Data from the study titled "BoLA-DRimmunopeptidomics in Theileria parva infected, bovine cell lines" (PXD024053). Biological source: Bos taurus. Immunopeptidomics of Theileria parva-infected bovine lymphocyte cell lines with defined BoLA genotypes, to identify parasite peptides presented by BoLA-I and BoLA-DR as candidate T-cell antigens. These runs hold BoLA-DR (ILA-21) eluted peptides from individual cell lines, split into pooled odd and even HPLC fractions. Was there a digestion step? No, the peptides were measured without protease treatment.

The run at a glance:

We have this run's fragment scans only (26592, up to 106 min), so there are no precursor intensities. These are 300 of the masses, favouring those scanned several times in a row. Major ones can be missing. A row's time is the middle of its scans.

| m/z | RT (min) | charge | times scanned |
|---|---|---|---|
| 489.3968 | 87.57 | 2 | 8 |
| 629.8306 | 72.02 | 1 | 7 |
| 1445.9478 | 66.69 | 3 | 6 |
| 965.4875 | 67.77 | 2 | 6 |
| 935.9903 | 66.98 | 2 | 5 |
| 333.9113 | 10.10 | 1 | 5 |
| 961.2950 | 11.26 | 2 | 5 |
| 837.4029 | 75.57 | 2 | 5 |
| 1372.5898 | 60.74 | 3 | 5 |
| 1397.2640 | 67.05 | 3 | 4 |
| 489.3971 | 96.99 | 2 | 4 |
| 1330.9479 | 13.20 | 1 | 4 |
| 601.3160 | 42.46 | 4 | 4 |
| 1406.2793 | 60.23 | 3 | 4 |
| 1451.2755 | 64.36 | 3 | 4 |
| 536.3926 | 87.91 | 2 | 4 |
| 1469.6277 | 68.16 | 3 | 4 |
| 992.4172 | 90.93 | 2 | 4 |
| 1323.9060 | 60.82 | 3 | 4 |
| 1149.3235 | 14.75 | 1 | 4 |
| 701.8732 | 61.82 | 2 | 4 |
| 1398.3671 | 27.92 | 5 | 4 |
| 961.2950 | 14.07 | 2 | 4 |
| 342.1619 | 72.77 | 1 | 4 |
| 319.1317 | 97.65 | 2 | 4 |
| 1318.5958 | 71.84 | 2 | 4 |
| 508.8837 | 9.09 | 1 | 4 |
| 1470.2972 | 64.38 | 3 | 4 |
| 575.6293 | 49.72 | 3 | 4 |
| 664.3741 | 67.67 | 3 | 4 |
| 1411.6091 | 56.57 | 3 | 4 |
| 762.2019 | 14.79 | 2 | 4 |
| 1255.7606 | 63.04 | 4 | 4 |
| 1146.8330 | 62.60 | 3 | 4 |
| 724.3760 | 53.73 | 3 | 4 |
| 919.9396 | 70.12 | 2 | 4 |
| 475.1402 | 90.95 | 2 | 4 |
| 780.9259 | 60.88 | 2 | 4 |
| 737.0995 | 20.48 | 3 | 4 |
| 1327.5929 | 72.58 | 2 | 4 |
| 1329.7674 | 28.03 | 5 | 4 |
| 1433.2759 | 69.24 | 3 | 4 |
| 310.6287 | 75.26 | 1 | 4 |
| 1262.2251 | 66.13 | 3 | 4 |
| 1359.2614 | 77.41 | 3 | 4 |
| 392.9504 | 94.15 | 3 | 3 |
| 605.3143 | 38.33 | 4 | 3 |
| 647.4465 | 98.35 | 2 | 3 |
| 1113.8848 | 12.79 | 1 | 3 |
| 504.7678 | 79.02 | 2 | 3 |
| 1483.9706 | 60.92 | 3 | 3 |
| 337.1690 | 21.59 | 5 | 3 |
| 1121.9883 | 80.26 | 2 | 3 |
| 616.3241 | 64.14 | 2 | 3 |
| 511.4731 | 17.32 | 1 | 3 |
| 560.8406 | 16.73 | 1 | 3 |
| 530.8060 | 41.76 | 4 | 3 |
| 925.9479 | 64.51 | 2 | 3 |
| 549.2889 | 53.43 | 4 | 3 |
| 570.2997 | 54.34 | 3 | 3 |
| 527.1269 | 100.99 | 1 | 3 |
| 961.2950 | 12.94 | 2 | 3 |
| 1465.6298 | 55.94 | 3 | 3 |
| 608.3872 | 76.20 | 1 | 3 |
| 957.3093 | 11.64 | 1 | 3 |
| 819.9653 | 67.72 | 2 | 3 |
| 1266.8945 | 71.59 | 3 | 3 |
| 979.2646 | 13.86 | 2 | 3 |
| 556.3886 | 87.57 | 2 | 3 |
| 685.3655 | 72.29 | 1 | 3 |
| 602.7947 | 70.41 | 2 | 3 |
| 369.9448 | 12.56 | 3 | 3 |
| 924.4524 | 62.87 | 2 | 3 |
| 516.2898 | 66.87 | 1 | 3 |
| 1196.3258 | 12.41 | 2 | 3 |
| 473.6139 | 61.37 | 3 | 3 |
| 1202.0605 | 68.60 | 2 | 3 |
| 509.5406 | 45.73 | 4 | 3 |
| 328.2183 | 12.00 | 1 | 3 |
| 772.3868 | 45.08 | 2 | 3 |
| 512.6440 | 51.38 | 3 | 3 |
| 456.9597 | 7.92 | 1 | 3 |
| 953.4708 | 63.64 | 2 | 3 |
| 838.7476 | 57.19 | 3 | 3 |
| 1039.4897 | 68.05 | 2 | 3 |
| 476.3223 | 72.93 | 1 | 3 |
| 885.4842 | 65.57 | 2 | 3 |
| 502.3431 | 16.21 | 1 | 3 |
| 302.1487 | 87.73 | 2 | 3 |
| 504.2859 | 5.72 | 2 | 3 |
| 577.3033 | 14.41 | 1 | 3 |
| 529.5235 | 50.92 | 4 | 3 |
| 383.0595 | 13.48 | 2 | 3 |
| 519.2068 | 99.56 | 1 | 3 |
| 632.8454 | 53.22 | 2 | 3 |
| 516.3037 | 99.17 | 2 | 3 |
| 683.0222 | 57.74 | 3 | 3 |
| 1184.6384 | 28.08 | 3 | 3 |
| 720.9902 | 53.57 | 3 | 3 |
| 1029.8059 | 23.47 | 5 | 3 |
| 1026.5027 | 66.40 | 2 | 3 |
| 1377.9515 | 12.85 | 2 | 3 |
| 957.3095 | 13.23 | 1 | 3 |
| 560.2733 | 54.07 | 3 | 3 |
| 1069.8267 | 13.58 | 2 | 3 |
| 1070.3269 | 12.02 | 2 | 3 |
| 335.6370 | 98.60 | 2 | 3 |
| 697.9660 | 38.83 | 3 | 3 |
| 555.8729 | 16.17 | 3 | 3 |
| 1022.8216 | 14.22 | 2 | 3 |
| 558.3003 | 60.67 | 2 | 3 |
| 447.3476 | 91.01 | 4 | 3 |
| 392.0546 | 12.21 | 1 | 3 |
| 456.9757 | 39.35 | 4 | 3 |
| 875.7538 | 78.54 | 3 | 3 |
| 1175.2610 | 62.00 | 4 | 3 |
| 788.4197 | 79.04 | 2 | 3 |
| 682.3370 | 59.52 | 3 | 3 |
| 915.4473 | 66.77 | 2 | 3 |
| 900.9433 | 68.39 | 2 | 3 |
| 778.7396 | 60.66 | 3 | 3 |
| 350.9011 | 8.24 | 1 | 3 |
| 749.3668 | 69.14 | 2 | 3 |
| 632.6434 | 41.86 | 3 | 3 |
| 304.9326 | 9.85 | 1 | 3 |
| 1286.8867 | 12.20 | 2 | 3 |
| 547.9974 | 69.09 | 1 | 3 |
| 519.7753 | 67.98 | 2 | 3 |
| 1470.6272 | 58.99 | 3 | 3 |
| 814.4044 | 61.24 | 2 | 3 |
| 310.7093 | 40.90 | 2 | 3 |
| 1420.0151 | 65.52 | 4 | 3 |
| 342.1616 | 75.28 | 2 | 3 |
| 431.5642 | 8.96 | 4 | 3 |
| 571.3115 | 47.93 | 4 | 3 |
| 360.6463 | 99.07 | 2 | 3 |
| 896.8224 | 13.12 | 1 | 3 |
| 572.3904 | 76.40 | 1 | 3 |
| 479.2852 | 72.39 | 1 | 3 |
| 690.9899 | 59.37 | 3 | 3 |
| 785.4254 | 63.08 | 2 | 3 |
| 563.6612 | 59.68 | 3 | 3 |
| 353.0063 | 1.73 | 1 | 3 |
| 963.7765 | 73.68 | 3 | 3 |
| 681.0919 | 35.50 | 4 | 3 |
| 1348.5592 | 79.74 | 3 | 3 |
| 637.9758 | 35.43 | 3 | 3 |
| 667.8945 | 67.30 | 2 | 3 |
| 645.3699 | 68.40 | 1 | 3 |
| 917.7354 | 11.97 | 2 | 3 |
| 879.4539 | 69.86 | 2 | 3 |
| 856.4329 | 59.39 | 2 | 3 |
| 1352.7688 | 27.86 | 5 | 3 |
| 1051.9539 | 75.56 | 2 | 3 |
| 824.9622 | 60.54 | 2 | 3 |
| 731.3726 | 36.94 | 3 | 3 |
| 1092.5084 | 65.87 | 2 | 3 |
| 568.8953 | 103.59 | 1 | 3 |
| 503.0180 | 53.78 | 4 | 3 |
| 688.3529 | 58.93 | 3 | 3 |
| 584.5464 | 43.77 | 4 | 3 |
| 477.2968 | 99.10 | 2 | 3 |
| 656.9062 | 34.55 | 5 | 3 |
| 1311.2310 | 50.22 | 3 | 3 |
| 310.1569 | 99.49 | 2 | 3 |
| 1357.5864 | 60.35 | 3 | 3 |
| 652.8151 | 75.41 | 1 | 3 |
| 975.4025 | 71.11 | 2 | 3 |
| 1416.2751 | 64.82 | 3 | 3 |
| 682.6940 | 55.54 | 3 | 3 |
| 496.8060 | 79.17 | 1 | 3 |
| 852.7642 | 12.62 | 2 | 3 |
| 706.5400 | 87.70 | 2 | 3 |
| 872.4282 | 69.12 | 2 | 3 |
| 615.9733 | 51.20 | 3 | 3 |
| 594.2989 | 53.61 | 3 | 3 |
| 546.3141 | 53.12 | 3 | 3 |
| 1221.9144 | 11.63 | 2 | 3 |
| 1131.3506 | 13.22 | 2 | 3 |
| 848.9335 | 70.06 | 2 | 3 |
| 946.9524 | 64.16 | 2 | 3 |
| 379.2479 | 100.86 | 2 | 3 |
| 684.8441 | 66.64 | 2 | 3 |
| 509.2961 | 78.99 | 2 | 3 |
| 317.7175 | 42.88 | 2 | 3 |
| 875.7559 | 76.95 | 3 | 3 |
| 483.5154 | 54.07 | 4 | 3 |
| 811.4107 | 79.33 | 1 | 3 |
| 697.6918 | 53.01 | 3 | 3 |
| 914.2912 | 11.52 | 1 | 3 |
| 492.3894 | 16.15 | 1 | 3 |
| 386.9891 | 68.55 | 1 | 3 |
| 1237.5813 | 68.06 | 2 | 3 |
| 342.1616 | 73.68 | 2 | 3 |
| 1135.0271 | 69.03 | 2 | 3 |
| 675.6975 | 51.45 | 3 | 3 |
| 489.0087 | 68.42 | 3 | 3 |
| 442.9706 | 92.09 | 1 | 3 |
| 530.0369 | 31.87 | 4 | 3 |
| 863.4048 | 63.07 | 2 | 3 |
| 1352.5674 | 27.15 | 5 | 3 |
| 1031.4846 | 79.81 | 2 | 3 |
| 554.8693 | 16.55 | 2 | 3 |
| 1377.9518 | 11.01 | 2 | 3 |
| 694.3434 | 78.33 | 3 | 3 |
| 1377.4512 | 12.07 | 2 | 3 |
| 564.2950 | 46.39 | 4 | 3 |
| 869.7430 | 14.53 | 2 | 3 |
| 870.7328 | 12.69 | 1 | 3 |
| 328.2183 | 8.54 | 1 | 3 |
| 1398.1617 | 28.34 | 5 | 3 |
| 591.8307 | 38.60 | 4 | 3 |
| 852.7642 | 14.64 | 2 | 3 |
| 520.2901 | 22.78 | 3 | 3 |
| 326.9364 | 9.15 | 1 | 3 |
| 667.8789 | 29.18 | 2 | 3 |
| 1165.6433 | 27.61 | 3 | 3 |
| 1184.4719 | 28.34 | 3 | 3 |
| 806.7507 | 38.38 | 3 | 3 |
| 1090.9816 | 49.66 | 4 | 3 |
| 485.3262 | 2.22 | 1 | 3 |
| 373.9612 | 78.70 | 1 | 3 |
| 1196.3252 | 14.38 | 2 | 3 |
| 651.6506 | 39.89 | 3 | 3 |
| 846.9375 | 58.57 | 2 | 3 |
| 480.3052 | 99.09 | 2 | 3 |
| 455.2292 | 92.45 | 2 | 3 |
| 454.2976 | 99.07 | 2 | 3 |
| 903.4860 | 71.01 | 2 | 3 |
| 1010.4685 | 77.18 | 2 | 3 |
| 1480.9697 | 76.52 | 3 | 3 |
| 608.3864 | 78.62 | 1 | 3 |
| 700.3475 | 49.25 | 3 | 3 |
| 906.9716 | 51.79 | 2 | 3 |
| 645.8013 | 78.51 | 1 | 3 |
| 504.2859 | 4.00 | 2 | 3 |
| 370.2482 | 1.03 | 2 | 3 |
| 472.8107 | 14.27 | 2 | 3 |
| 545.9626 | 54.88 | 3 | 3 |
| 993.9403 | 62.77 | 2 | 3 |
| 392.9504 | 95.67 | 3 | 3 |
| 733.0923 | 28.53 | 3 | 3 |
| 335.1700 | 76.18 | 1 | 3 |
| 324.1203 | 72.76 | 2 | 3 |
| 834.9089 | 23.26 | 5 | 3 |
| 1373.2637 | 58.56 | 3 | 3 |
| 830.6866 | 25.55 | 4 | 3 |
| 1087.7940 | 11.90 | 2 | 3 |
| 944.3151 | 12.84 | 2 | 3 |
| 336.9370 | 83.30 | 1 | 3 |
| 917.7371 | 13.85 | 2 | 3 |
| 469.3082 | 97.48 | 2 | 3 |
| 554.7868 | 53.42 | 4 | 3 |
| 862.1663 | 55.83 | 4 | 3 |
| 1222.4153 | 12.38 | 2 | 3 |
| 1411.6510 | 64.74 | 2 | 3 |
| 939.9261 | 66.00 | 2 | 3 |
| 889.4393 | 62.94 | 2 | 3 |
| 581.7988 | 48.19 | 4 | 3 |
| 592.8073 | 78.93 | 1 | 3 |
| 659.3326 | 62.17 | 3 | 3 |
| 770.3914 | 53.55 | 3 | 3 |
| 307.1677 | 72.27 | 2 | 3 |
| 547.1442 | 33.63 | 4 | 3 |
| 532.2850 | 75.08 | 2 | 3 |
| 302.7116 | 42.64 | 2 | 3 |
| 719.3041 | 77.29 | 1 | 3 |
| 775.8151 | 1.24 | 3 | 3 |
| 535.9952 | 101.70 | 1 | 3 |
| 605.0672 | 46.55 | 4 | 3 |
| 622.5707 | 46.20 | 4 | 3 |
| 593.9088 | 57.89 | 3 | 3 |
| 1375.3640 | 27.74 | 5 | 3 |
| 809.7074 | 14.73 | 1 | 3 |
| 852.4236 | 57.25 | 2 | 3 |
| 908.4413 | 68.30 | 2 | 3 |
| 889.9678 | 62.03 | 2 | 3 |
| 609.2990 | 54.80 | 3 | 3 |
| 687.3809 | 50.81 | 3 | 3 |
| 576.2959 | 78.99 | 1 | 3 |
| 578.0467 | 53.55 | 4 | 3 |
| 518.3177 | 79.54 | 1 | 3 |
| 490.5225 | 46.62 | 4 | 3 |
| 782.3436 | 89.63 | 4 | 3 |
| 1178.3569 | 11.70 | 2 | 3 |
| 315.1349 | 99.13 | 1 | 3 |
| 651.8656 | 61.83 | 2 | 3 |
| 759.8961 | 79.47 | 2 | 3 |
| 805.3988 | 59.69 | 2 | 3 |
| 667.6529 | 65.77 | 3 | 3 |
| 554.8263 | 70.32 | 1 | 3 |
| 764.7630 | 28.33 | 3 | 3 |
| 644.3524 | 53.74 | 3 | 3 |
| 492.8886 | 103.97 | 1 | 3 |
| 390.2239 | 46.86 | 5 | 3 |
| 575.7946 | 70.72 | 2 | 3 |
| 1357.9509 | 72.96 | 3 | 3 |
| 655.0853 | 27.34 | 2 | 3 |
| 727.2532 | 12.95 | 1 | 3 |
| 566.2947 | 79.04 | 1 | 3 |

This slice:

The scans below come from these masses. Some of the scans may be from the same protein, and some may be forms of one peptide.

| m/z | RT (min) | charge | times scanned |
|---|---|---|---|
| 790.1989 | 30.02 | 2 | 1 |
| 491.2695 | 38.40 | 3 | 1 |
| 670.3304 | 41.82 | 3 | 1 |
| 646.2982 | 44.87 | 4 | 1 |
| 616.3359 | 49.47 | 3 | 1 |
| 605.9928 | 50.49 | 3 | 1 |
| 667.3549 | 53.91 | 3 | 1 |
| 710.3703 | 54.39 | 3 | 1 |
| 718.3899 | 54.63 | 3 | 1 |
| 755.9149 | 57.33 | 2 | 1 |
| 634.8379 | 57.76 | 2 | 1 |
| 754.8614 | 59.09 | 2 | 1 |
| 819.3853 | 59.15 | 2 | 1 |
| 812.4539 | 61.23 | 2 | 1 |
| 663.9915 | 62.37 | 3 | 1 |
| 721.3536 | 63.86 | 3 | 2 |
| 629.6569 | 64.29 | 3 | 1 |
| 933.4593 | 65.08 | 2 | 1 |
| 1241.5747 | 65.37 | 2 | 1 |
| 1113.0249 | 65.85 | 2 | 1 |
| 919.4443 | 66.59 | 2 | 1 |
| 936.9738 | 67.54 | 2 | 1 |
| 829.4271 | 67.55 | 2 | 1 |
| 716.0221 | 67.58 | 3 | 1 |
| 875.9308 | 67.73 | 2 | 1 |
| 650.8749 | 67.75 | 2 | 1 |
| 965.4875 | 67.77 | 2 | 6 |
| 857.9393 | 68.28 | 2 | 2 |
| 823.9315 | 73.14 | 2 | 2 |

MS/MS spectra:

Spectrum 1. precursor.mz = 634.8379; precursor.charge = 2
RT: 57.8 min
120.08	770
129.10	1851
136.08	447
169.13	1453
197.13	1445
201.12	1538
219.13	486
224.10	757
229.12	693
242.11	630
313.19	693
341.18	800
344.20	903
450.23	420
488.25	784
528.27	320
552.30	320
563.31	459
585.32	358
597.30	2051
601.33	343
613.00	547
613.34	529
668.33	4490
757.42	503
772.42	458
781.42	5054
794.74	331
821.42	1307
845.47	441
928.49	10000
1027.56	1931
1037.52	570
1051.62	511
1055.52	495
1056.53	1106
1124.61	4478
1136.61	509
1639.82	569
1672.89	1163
Possible sequences: {"GSPVFIAFRSST": 0.99}
Interpreted peaks:
120.08 → immonium F
169.13 → internal PV-28
197.13 → internal PV
224.10 → b3-18
242.11 → b3
313.19 → a4
341.18 → b4
344.20 → internal PVF
450.23 → y4
488.25 → b5
597.30 → y5
601.33 → b6
668.33 → y6
781.42 → y7
928.49 → y8
1027.56 → y9
1124.61 → y10

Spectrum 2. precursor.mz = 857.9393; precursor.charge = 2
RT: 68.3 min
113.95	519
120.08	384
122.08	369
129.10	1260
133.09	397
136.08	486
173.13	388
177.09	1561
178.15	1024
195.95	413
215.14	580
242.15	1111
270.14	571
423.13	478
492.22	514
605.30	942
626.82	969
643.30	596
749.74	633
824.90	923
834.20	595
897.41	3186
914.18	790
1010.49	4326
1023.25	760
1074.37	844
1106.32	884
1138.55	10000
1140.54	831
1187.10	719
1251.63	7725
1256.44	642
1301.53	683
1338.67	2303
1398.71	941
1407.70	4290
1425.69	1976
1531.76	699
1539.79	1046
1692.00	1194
Possible sequences: {"GDRYIYEIQLSSITG": 0.99}
Interpreted peaks:
136.08 → immonium Y
177.09 → y2
215.14 → internal IT
242.15 → internal IQ
492.22 → b4
605.30 → b5
897.41 → b7
1010.49 → b8
1138.55 → b9
1251.63 → b10
1338.67 → b11
1407.70 → b12-18
1425.69 → b12

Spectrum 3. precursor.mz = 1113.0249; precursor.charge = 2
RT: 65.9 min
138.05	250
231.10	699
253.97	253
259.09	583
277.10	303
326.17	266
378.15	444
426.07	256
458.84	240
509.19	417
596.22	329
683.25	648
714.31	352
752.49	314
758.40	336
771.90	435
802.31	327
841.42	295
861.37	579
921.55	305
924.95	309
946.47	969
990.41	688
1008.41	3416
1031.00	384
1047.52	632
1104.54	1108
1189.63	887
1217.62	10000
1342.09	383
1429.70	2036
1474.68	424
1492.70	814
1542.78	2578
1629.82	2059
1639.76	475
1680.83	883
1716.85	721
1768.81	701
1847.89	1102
Possible sequences: {"ISQQEFGRTGLPDLSSMTEE": 0.99}
Interpreted peaks:
231.10 → internal TE
259.09 → y2-18
277.10 → y2
326.17 → internal LPD
378.15 → y3
509.19 → y4
596.22 → y5
683.25 → y6
771.90 → b14(2+)
946.47 → b8
990.41 → y9-18
1008.41 → y9
1047.52 → b9
1104.54 → b10
1189.63 → a11
1217.62 → b11
1429.70 → b13
1474.68 → y14-18
1492.70 → y14
1542.78 → b14
1629.82 → b15
1639.76 → y15
1716.85 → b16
1768.81 → y16
1847.89 → b17

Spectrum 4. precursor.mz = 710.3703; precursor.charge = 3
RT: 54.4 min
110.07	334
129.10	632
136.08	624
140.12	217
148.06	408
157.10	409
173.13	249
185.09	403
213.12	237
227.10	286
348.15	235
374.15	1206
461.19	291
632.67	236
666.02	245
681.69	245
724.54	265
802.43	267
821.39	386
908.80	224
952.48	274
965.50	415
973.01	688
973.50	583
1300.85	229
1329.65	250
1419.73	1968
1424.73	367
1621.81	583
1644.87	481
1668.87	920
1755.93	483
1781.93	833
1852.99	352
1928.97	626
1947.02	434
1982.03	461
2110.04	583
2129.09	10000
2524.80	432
Possible sequences: {"SPYINGRYYSKIIISPEE": 0.90}
Interpreted peaks:
136.08 → immonium Y
148.06 → y1
157.10 → a2
185.09 → b2
348.15 → b3
374.15 → y3
461.19 → y4
973.01 → y16(2+)
1329.65 → b11
1424.73 → b12-18
1755.93 → b15
1781.93 → y15
1852.99 → b16
1982.03 → b17
2129.09 → parent

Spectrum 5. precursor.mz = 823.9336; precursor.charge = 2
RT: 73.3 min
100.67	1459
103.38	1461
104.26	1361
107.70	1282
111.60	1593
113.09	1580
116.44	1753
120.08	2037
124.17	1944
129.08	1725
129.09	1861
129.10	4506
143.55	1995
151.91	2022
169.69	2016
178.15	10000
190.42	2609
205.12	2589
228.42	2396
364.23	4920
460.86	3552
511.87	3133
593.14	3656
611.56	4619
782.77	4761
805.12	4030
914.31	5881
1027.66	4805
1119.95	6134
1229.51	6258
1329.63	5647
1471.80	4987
Possible sequences: not identified

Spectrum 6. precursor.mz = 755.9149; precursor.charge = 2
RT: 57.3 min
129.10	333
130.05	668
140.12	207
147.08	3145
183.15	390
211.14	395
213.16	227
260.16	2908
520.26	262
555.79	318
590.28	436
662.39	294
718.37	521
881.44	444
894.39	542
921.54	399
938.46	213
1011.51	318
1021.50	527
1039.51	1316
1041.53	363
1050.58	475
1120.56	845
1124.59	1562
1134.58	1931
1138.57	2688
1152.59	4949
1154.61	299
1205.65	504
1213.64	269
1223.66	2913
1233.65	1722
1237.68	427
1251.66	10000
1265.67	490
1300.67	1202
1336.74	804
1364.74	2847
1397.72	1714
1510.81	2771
Possible sequences: {"LPSYEKYGTIVIQ": 0.99}
Interpreted peaks:
130.05 → y1-17
147.08 → y1
183.15 → a2
211.14 → b2
213.16 → internal IV
260.16 → y2
520.26 → b9(2+)
590.28 → b5
718.37 → b6
881.44 → b7
921.54 → y8
938.46 → b8
1011.51 → a9
1021.50 → b9-18
1039.51 → b9
1050.58 → y9
1124.59 → a10
1134.58 → b10-18
1152.59 → b10
1213.64 → y10
1223.66 → a11
1233.65 → b11-18
1251.66 → b11
1300.67 → y11
1336.74 → a12
1364.74 → b12
1397.72 → y12
1510.81 → parent

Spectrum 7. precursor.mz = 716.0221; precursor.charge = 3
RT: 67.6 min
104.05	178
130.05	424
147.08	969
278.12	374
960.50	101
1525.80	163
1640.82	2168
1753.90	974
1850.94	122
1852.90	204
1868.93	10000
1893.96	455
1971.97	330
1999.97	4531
Possible sequences: {"VGEDTIRRIEELNDLDMQ": 0.90}
Interpreted peaks:
104.05 → immonium M
130.05 → y1-17
147.08 → y1
278.12 → y2
1525.80 → b13
1640.82 → b14
1753.90 → b15
1868.93 → b16
1971.97 → a17
1999.97 → b17

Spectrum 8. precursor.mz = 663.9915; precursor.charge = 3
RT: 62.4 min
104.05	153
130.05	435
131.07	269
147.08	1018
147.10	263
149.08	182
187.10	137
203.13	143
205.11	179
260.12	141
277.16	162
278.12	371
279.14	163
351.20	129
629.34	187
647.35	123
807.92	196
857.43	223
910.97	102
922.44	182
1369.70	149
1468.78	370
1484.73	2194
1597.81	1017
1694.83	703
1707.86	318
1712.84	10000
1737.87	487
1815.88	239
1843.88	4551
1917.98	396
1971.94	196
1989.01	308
Compared with scan 7, the neutral mass is about 156.09 Da lighter. The peaks in common include that scan's y1 and y2. Shifted by that mass: scan 7's b13 to 1369.70 (b11 here), b14 to 1484.73 (b12 here), b15 to 1597.81 (b13 here), b16 to 1712.84 (b14 here), b17 to 1843.88 (b15 here).
Possible sequences: {"EDTIRRIEELNDLDMQ": 0.90}
Interpreted peaks:
104.05 → immonium M
130.05 → y1-17
147.08 → y1
278.12 → y2
922.44 → b15(2+)
1369.70 → b11
1484.73 → b12
1597.81 → b13
1694.83 → b14-18
1712.84 → b14
1815.88 → a15
1843.88 → b15

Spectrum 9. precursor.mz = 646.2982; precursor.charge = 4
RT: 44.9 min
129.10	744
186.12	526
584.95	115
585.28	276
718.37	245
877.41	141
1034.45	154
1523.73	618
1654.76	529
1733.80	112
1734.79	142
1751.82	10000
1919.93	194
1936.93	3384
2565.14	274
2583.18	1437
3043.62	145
Possible sequences: unidentified

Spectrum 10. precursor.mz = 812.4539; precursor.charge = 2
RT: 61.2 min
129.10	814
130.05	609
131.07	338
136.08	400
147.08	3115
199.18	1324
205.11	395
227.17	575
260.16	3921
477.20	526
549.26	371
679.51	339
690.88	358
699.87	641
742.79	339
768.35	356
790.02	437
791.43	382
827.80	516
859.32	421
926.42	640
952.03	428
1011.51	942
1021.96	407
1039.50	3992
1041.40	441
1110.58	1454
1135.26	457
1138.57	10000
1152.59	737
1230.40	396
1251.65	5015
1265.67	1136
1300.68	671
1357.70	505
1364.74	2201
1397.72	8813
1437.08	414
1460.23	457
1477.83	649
Against scan 6, the neutral mass is about 113.08 Da heavier. Shared peaks include scan 6's y1, y2, y11 and y12. Shifted by that mass: scan 6's b9 to 1152.59 (b10 here), b10 to 1265.67 (b11 here), b11 to 1364.74 (b12 here), b12 to 1477.83 (b13 here).
Possible sequences: {"LLPSYEKYGTIVIQ": 0.90}
Interpreted peaks:
130.05 → y1-17
136.08 → immonium Y
147.08 → y1
199.18 → a2
227.17 → b2
260.16 → y2
477.20 → internal PSYE
768.35 → internal PSYEKY
1152.59 → b10
1265.67 → b11
1300.68 → y11
1364.74 → b12
1397.72 → y12
1477.83 → b13

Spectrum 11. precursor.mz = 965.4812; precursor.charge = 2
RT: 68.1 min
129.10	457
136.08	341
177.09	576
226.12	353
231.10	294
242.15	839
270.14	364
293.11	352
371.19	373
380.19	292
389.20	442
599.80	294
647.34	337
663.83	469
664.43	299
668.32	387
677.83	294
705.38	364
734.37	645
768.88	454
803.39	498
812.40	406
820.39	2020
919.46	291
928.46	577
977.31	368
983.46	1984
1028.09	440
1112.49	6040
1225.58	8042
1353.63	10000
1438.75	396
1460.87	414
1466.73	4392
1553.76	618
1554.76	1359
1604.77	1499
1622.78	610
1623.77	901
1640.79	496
Relative to scan 2, this peptide measures about 215.08 Da heavier. Shared peaks include that scan's y2. Shifted by that mass: scan 2's b5 to 820.39 (b7 here), b7 to 1112.49 (b9 here), b8 to 1225.58 (b10 here), b9 to 1353.63 (b11 here), b10 to 1466.73 (b12 here).
Possible sequences: {"TNGDRYIYEIQLSSITG": 0.99}
Interpreted peaks:
136.08 → immonium Y
177.09 → y2
242.15 → internal IQ
293.11 → internal YE
371.19 → internal EIQ
389.20 → internal SSIT
668.32 → b11-18(2+)
705.38 → y7
820.39 → b7
919.46 → b16-17(2+)
983.46 → b8
1112.49 → b9
1225.58 → b10
1353.63 → b11
1466.73 → b12
1553.76 → b13
1622.78 → b14-18
1623.77 → b14-17
1640.79 → b14

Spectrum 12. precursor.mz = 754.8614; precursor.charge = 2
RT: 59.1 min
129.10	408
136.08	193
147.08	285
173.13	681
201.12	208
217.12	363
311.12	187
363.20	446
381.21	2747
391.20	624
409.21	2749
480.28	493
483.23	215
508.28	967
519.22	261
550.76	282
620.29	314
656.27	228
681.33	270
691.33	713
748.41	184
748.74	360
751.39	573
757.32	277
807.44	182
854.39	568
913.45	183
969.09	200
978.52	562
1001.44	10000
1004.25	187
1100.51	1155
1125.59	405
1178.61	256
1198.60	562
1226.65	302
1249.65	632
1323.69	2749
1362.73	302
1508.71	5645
Possible sequences: {"[Gln->pyro-Glu]-QPSIVPFTHHAYE": 0.99}
Interpreted peaks:
136.08 → immonium Y
173.13 → internal SI-28
201.12 → internal SI
311.12 → y2
381.21 → a4
391.20 → b4-18
409.21 → b4
480.28 → a5
483.23 → internal PFTH
508.28 → b5
519.22 → y4
550.76 → y9(2+)
620.29 → internal PFTHH
656.27 → y5
681.33 → b12(2+)
691.33 → internal PFTHHA
757.32 → y6
1001.44 → y8
1100.51 → y9
1198.60 → b11
1508.71 → parent

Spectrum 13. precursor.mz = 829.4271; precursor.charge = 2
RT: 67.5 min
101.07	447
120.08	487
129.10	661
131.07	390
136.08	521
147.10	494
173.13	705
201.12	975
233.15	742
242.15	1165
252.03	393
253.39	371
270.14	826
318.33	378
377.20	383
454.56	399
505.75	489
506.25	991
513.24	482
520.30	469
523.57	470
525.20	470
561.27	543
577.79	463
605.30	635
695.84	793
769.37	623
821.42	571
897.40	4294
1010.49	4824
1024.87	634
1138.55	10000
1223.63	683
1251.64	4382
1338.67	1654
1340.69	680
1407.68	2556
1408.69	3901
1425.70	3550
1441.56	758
Compared with scan 2, this peptide measures about 57.02 Da lighter. Recurring here: that scan's b5, b7, b8, b9, b10, b11 and b12.
Possible sequences: {"GDRYIYEIQLSSIT": 0.99}
Interpreted peaks:
101.07 → immonium Q
136.08 → immonium Y
173.13 → internal LS-28
201.12 → internal LS
233.15 → y2
242.15 → internal IQ
505.75 → b8(2+)
520.30 → y5
605.30 → b5
897.40 → b7
1010.49 → b8
1138.55 → b9
1251.64 → b10
1338.67 → b11
1407.68 → b12-18
1425.70 → b12

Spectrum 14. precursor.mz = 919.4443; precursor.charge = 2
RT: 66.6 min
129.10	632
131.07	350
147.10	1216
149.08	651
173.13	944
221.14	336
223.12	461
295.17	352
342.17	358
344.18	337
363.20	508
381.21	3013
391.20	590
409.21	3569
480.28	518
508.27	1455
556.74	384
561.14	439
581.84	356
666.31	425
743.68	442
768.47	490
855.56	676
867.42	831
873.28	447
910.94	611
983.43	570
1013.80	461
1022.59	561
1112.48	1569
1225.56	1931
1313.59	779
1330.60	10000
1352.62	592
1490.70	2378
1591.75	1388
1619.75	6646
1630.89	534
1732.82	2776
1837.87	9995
Against scan 12, the neutral mass is about 329.17 Da heavier. The peaks in common include that scan's b4 and b5. Moved by the same mass: that scan's y8 to 1330.60 (y11 here).
Possible sequences: {"[Gln->pyro-Glu]-QPSIVPFTHHAYEELS": 0.90}
Interpreted peaks:
381.21 → a4
391.20 → b4-18
409.21 → b4
480.28 → a5
508.27 → b5
1330.60 → y11
1490.70 → b13
1591.75 → a14
1619.75 → b14
1732.82 → b15
1837.87 → parent

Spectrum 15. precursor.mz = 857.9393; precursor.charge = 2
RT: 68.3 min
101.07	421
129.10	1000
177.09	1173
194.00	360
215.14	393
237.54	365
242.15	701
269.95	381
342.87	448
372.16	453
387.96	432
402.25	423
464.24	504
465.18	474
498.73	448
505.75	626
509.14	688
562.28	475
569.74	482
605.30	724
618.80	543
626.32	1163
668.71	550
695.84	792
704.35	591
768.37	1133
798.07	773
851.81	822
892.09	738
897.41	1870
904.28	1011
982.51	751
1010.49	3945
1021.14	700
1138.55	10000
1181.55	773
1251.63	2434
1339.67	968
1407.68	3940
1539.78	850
The same precursor as scan 2 and at about the same time. Shared peaks include scan 2's b5, b7, b8, b9, b10 and y2.
Possible sequences: {"GDRYIYEIQLSSITG": 0.99}
Interpreted peaks:
101.07 → immonium Q
177.09 → y2
215.14 → internal IT
242.15 → internal IQ
464.24 → y5
505.75 → b8(2+)
605.30 → b5
626.32 → b10(2+)
704.35 → b12-18(2+)
768.37 → b6
897.41 → b7
1010.49 → b8
1138.55 → b9
1251.63 → b10
1407.68 → b12-18

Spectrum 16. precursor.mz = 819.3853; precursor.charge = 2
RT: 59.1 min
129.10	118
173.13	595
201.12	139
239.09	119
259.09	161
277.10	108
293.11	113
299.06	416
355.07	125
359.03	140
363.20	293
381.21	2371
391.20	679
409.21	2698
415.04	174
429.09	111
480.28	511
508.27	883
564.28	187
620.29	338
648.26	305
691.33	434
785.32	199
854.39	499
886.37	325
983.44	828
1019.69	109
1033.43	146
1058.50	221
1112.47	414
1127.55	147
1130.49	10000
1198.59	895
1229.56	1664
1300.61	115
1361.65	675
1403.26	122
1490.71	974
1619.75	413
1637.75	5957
Relative to scan 12, the neutral mass is about 129.05 Da heavier. The peaks in common include scan 12's b4, b5 and b11. Shifted by that mass: scan 12's y4 to 648.26 (y5 here), y5 to 785.32 (y6 here), y6 to 886.37 (y7 here), y8 to 1130.49 (y9 here), y9 to 1229.56 (y10 here).
Possible sequences: {"[Gln->pyro-Glu]-QPSIVPFTHHAYEE": 0.99}
Interpreted peaks:
173.13 → internal SI-28
201.12 → internal SI
259.09 → y2-18
277.10 → y2
293.11 → internal YE
381.21 → a4
391.20 → b4-18
409.21 → b4
480.28 → a5
508.27 → b5
564.28 → b10(2+)
620.29 → internal PFTHH
648.26 → y5
691.33 → internal PFTHHA
785.32 → y6
886.37 → y7
1033.43 → y8
1112.47 → y9-18
1127.55 → b10
1130.49 → y9
1198.59 → b11
1229.56 → y10
1361.65 → b12
1490.71 → b13
1637.75 → parent

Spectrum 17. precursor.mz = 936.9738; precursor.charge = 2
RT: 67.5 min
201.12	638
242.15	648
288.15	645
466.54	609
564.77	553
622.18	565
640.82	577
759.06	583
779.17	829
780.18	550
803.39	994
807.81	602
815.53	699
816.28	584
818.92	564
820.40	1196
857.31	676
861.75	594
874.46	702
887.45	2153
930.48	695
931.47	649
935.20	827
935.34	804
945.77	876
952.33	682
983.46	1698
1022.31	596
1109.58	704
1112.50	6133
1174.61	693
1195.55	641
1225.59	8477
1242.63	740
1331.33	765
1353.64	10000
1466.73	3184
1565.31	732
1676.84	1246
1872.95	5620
Relative to scan 11, this peptide measures about 57.01 Da lighter. Shared peaks include scan 11's b7, b8, b9, b10, b11 and b12.
Possible sequences: {"TNGDRYIYEIQLSSIT": 0.90}
Interpreted peaks:
201.12 → internal LS
242.15 → internal IQ
288.15 → internal LSS
820.40 → b7
983.46 → b8
1112.50 → b9
1225.59 → b10
1353.64 → b11
1466.73 → b12

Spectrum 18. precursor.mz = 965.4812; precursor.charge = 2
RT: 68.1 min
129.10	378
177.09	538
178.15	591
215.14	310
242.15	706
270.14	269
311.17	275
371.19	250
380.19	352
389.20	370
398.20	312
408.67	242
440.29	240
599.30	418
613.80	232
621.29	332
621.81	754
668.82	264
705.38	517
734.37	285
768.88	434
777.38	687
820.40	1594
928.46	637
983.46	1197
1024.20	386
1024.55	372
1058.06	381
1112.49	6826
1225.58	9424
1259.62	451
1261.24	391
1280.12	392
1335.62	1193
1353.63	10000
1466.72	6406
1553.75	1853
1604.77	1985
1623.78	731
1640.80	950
The same precursor as scan 11 and at about the same time. The peaks in common include that scan's b9, b10, b11, b12, b13, b14, y2 and y7.
Possible sequences: {"TNGDRYIYEIQLSSITG": 0.99}
Interpreted peaks:
177.09 → y2
215.14 → internal IT
242.15 → internal IQ
371.19 → internal EIQ
389.20 → internal SSIT
668.82 → b11-17(2+)
705.38 → y7
768.88 → b13-17(2+)
777.38 → b13(2+)
820.40 → b7
983.46 → b8
1112.49 → b9
1225.58 → b10
1335.62 → b11-18
1353.63 → b11
1466.72 → b12
1553.75 → b13
1623.78 → b14-17
1640.80 → b14

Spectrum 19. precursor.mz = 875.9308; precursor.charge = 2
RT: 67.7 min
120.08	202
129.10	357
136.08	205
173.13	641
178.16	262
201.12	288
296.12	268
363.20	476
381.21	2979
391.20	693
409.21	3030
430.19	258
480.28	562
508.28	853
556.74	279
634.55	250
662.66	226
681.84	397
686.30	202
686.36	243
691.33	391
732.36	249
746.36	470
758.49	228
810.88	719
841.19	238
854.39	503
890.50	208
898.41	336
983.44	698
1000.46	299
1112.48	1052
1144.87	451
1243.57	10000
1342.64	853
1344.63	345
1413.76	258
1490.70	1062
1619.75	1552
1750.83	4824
Compared with scan 14, this peptide measures about 87.03 Da lighter. The peaks in common include that scan's b4, b5, b13 and b14. Shifted by that mass: scan 14's y11 to 1243.57 (y10 here).
Possible sequences: {"[Gln->pyro-Glu]-QPSIVPFTHHAYEEL": 0.90}
Interpreted peaks:
120.08 → immonium F
136.08 → immonium Y
173.13 → internal SI-28
201.12 → internal SI
296.12 → b3
381.21 → a4
391.20 → b4-18
409.21 → b4
480.28 → a5
508.28 → b5
691.33 → internal PFTHHA
898.41 → y7
1243.57 → y10
1342.64 → y11
1344.63 → b12-17
1490.70 → b13
1619.75 → b14
1750.83 → parent

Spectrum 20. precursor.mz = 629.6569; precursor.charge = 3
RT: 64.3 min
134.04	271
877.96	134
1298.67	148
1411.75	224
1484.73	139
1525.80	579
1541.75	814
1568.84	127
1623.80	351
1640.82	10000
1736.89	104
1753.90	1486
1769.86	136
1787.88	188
Compared with scan 7, this peptide measures about 259.10 Da lighter. The peaks in common include scan 7's b13, b14 and b15.
Possible sequences: {"VGEDTIRRIEELNDLD": 0.90}
Interpreted peaks:
134.04 → y1
1298.67 → b11
1411.75 → b12
1525.80 → b13
1623.80 → b14-17
1640.82 → b14
1736.89 → b15-17
1753.90 → b15
1769.86 → y15-18
1787.88 → y15

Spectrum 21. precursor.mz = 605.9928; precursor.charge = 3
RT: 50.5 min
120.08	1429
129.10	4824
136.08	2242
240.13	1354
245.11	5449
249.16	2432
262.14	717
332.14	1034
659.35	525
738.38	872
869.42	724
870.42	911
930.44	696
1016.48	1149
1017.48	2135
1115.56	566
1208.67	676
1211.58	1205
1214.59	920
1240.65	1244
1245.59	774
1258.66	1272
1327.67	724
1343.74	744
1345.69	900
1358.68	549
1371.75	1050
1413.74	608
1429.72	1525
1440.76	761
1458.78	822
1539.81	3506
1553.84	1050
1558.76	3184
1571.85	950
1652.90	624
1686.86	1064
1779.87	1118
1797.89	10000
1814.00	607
Possible sequences: {"YINGRYYSKIIISPE": 0.99}
Interpreted peaks:
136.08 → immonium Y
245.11 → y2
249.16 → a2
332.14 → y3
930.44 → b7
1017.48 → b8
1240.65 → b10-18
1258.66 → b10
1343.74 → a11
1371.75 → b11
1539.81 → y13
1553.84 → b13-18
1571.85 → b13
1652.90 → y14

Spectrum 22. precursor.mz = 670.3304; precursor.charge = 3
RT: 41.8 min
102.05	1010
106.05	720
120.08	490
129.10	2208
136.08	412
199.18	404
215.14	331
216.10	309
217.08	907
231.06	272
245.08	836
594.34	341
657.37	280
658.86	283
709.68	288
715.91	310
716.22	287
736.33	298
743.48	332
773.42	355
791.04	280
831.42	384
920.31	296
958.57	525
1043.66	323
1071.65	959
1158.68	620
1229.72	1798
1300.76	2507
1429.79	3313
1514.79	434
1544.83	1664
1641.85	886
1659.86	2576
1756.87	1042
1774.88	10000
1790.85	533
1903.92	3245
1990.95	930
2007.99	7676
Possible sequences: {"IPKKYISQISAAEDDDES": 0.99}
Interpreted peaks:
102.05 → immonium E
106.05 → y1
136.08 → immonium Y
216.10 → internal SQ
217.08 → y2-18
231.06 → internal DD
245.08 → internal ED
743.48 → b6
920.31 → y9-18
958.57 → b8
1043.66 → a9
1071.65 → b9
1158.68 → b10
1229.72 → b11
1300.76 → b12
1544.83 → b14
1641.85 → b15-18
1659.86 → b15
1756.87 → b16-18
1774.88 → b16
1903.92 → b17

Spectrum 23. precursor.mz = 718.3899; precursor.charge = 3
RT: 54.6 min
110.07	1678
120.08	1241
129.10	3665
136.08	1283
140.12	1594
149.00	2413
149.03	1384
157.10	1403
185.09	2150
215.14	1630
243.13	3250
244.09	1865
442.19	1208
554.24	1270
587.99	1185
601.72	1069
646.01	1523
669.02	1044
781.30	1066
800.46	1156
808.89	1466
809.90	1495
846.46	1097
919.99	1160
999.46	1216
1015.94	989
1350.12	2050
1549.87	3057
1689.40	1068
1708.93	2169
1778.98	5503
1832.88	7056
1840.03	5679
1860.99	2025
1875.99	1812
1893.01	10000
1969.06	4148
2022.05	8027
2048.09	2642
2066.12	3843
Possible sequences: {"SPEGAGGLLRKQELLTQNEL": 0.90}
Interpreted peaks:
157.10 → a2
185.09 → b2
215.14 → internal LT
243.13 → y2-18
244.09 → internal NE
442.19 → b5
1549.87 → b15
1778.98 → b17
1840.03 → y17
1875.99 → b18-17
1893.01 → b18
1969.06 → y18
2022.05 → b19
2048.09 → y19-18
2066.12 → y19

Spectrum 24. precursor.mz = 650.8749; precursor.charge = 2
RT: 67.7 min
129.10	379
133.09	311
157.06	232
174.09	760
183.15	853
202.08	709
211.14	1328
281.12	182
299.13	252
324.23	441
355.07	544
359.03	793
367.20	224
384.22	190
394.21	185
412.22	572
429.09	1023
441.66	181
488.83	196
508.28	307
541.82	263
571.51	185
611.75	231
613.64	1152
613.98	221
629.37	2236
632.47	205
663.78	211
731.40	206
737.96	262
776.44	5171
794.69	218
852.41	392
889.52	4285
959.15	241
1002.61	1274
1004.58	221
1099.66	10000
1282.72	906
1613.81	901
Possible sequences: {"NSPLLFGRLNGL": 0.90}
Interpreted peaks:
174.09 → a2
183.15 → internal PL-28
202.08 → b2
211.14 → internal PL
281.12 → b3-18
299.13 → b3
324.23 → internal PLL
384.22 → a4
394.21 → b4-18
412.22 → b4
508.28 → b5-17
541.82 → y10-17(2+)
629.37 → y6
776.44 → y7
889.52 → y8
1002.61 → y9
1099.66 → y10

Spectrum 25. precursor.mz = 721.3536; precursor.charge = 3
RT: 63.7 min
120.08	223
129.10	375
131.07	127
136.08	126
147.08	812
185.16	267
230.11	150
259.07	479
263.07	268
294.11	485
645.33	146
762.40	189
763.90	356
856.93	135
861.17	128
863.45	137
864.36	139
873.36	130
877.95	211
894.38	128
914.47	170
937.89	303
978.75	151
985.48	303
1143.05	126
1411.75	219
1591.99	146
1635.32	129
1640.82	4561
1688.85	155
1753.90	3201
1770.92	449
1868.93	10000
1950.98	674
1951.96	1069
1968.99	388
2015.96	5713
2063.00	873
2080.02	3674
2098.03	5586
Relative to scan 7, this peptide measures about 15.99 Da heavier. The peaks in common include that scan's b14, b15, b16 and y1. Moved by the same mass: scan 7's b17 to 2015.96, y2 to 294.11.
Possible sequences: {"VGEDTIRRIEELNDLDM[Oxidation]Q": 0.90}
Interpreted peaks:
129.10 → a2
147.08 → y1
230.11 → y2-64
263.07 → internal DM[Oxidation]
294.11 → y2
1411.75 → b12
1640.82 → b14
1753.90 → b15
1868.93 → b16
1951.96 → b17-64
2015.96 → b17

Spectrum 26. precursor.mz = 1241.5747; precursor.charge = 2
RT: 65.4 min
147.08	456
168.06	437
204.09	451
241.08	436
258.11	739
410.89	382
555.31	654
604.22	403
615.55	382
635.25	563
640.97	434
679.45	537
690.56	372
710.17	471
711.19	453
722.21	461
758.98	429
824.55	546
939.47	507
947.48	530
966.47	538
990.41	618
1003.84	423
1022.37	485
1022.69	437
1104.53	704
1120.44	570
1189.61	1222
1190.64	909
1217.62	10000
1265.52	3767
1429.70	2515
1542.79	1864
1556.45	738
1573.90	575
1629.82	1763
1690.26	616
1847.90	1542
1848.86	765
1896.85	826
Relative to scan 3, this peptide measures about 257.10 Da heavier. The peaks in common include scan 3's b10, b11, b13, b14, b15 and b17. Moved by the same mass: that scan's y3 to 635.25 (y5 here), y9 to 1265.52 (y11 here), y15 to 1896.85 (y17 here).
Possible sequences: {"ISQQEFGRTGLPDLSSMTEEEQ": 0.90}
Interpreted peaks:
147.08 → y1
258.11 → y2-18
635.25 → y5
966.47 → b18-17(2+)
1104.53 → b10
1217.62 → b11
1265.52 → y11
1429.70 → b13
1542.79 → b14
1629.82 → b15
1847.90 → b17
1896.85 → y17

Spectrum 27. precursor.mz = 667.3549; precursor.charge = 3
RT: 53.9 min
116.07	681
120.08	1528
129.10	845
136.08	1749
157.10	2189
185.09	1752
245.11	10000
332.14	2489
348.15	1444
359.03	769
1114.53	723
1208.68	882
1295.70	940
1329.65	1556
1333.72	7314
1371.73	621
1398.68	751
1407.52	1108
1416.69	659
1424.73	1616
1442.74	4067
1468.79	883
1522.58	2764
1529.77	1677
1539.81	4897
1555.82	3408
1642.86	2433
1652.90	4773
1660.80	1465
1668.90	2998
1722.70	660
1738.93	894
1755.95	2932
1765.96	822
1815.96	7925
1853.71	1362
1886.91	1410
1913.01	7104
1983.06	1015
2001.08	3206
Relative to scan 4, the neutral mass is about 129.05 Da lighter. Shared peaks include that scan's b2, b3, b11 and b15. Shifted by that mass: that scan's y3 to 245.11 (y2 here), y4 to 332.14 (y3 here), y15 to 1652.90 (y14 here).
Possible sequences: {"SPYINGRYYSKIIISPE": 0.99}
Interpreted peaks:
136.08 → immonium Y
157.10 → a2
185.09 → b2
245.11 → y2
332.14 → y3
348.15 → b3
1114.53 → b9
1329.65 → b11
1424.73 → b12-18
1442.74 → b12
1539.81 → y13
1555.82 → b13
1652.90 → y14
1668.90 → b14
1755.95 → b15
1815.96 → y15
1913.01 → y16

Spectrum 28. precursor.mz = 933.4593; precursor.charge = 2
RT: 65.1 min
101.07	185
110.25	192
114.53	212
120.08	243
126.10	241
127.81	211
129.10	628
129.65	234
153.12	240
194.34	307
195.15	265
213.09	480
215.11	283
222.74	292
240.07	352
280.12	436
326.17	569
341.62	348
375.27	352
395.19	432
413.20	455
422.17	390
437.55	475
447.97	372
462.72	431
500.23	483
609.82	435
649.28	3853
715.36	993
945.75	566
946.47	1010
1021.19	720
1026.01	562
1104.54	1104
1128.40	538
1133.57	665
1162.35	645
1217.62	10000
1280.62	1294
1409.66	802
Against scan 3, this peptide measures about 359.13 Da lighter. The peaks in common include scan 3's b8, b10 and b11. Shifted by that mass: that scan's y9 to 649.28 (y6 here), y14 to 1133.57 (y11 here), y15 to 1280.62 (y12 here), y16 to 1409.66 (y13 here).
Possible sequences: {"ISQQEFGRTGLPDLSSM": 0.90}
Interpreted peaks:
101.07 → immonium Q
120.08 → immonium F
213.09 → internal PD
326.17 → internal LPD
413.20 → internal PDLS
500.23 → internal PDLSS
649.28 → y6
715.36 → b13(2+)
946.47 → b8
1104.54 → b10
1133.57 → y11
1217.62 → b11
1280.62 → y12
1409.66 → y13

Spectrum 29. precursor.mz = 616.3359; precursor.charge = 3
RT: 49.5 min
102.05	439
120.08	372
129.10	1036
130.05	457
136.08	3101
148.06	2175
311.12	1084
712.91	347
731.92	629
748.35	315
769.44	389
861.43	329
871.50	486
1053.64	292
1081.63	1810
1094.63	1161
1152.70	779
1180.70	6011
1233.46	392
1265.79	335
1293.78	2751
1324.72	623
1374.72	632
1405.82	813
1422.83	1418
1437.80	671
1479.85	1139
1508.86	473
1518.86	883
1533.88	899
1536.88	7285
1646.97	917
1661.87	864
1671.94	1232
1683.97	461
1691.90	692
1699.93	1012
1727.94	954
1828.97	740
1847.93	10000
Possible sequences: {"SKAVLRSEPLVLEGGYE": 0.99}
Interpreted peaks:
102.05 → immonium E
130.05 → y1-18
136.08 → immonium Y
148.06 → y1
311.12 → y2
748.35 → y7-18
861.43 → y8-18
871.50 → b8
1053.64 → a10
1081.63 → b10
1152.70 → a11
1180.70 → b11
1265.79 → a12
1293.78 → b12
1422.83 → b13
1479.85 → b14
1518.86 → b15-18
1536.88 → b15
1671.94 → a16
1699.93 → b16

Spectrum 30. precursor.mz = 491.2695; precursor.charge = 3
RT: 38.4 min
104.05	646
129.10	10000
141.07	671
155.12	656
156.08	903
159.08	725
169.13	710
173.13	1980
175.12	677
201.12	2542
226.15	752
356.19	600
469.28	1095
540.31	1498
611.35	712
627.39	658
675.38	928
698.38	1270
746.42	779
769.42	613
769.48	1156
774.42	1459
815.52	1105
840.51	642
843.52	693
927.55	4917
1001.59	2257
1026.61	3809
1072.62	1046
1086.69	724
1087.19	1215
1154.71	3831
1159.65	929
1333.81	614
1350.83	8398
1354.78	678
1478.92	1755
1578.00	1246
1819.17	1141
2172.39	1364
Possible sequences: {"DKKSMIASAAITVH": 0.90}
Interpreted peaks:
104.05 → immonium M
156.08 → y1
356.19 → y3
469.28 → y4
540.31 → y5
611.35 → y6
698.38 → y7
746.42 → a7
769.42 → y8
774.42 → b7

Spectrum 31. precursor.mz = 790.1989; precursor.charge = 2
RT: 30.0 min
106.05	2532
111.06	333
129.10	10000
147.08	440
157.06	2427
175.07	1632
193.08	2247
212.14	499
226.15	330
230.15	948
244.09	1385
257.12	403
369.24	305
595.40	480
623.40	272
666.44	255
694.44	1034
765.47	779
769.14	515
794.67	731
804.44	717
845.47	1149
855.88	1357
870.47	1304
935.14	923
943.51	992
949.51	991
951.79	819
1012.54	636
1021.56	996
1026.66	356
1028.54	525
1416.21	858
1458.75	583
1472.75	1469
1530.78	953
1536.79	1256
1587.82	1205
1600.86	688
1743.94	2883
Possible sequences: unknown

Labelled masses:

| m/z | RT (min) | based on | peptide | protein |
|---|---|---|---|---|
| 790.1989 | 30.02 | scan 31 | unlabelled | - |
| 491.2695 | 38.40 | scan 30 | DKKSMIASAAITVH | ALCAM |
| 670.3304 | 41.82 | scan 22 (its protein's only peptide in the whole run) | IPKKYISQISAAEDDDES | HINT1 (rests on one peptide) |
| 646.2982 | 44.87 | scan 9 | unlabelled | - |
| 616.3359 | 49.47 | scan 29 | SKAVLRSEPLVLEGGYE | USP8 |
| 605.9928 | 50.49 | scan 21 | YINGRYYSKIIISPE | ALCAM |
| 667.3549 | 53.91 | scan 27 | SPYINGRYYSKIIISPE | ALCAM |
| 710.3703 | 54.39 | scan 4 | SPYINGRYYSKIIISPEE | ALCAM |
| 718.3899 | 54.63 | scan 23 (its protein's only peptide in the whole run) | SPEGAGGLLRKQELLTQNEL | TNIP1 (rests on one peptide) |
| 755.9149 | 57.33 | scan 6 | LPSYEKYGTIVIQ | DTX3 |
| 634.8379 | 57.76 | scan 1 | GSPVFIAFRSST | ALCAM |
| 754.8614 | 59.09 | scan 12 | [Gln->pyro-Glu]-QPSIVPFTHHAYE | PIEZO1 |
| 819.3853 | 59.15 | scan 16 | [Gln->pyro-Glu]-QPSIVPFTHHAYEE | PIEZO1 |
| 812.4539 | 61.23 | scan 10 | LLPSYEKYGTIVIQ | DTX3 |
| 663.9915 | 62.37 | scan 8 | EDTIRRIEELNDLDMQ | HS6ST1 |
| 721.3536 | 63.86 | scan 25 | VGEDTIRRIEELNDLDM[Oxidation]Q | HS6ST1 |
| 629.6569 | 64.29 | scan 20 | VGEDTIRRIEELNDLD | HS6ST1 |
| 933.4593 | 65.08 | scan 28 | ISQQEFGRTGLPDLSSM | PSMD4 |
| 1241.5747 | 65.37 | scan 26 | ISQQEFGRTGLPDLSSMTEEEQ | PSMD4 |
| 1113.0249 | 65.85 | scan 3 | ISQQEFGRTGLPDLSSMTEE | PSMD4 |
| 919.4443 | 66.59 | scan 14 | [Gln->pyro-Glu]-QPSIVPFTHHAYEELS | PIEZO1 |
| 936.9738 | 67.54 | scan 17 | TNGDRYIYEIQLSSIT | IGF2R |
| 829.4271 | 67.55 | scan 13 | GDRYIYEIQLSSIT | IGF2R |
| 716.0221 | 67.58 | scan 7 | VGEDTIRRIEELNDLDMQ | HS6ST1 |
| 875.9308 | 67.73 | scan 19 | [Gln->pyro-Glu]-QPSIVPFTHHAYEEL | PIEZO1 |
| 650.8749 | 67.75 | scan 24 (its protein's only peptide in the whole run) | NSPLLFGRLNGL | BIRC6 (rests on one peptide) |
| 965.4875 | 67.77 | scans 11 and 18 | TNGDRYIYEIQLSSITG | IGF2R |
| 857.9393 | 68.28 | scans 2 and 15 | GDRYIYEIQLSSITG | IGF2R |
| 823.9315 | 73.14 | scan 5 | unlabelled | - |

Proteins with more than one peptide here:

- Scans 1, 4, 21, 27 and 30: 5 peptides of CD166 antigen (ALCAM, Q9BH13). These scans cover residues 63-74, 317-330 and 462-479 of its 583 residues.
- Scans 2, 11, 13, 15, 17 and 18: 4 peptides of Cation-independent mannose-6-phosphate receptor (IGF2R, P08169). These scans cover residues 2175-2191 of its 2499 residues.
- Scans 3, 26 and 28: 3 peptides of 26S proteasome non-ATPase regulatory subunit 4 (PSMD4, Q58DA0). These scans cover residues 265-286 of its 382 residues.
- Scans 6 and 10: 2 peptides of E3 ubiquitin-protein ligase (DTX3, A0A3Q1MJH0). These scans cover residues 232-245 of its 351 residues.
- Scans 7, 8, 20 and 25: 3 peptides of Heparan-sulfate 6-O-sulfotransferase (HS6ST1, A0ABI0P2Y5). These scans cover residues 329-346 of its 411 residues.
- Scans 12, 14, 16 and 19: 4 peptides of Piezo type mechanosensitive ion channel component 1 (PIEZO1, A0A3Q1MH18). These scans cover residues 2196-2211 of its 2489 residues.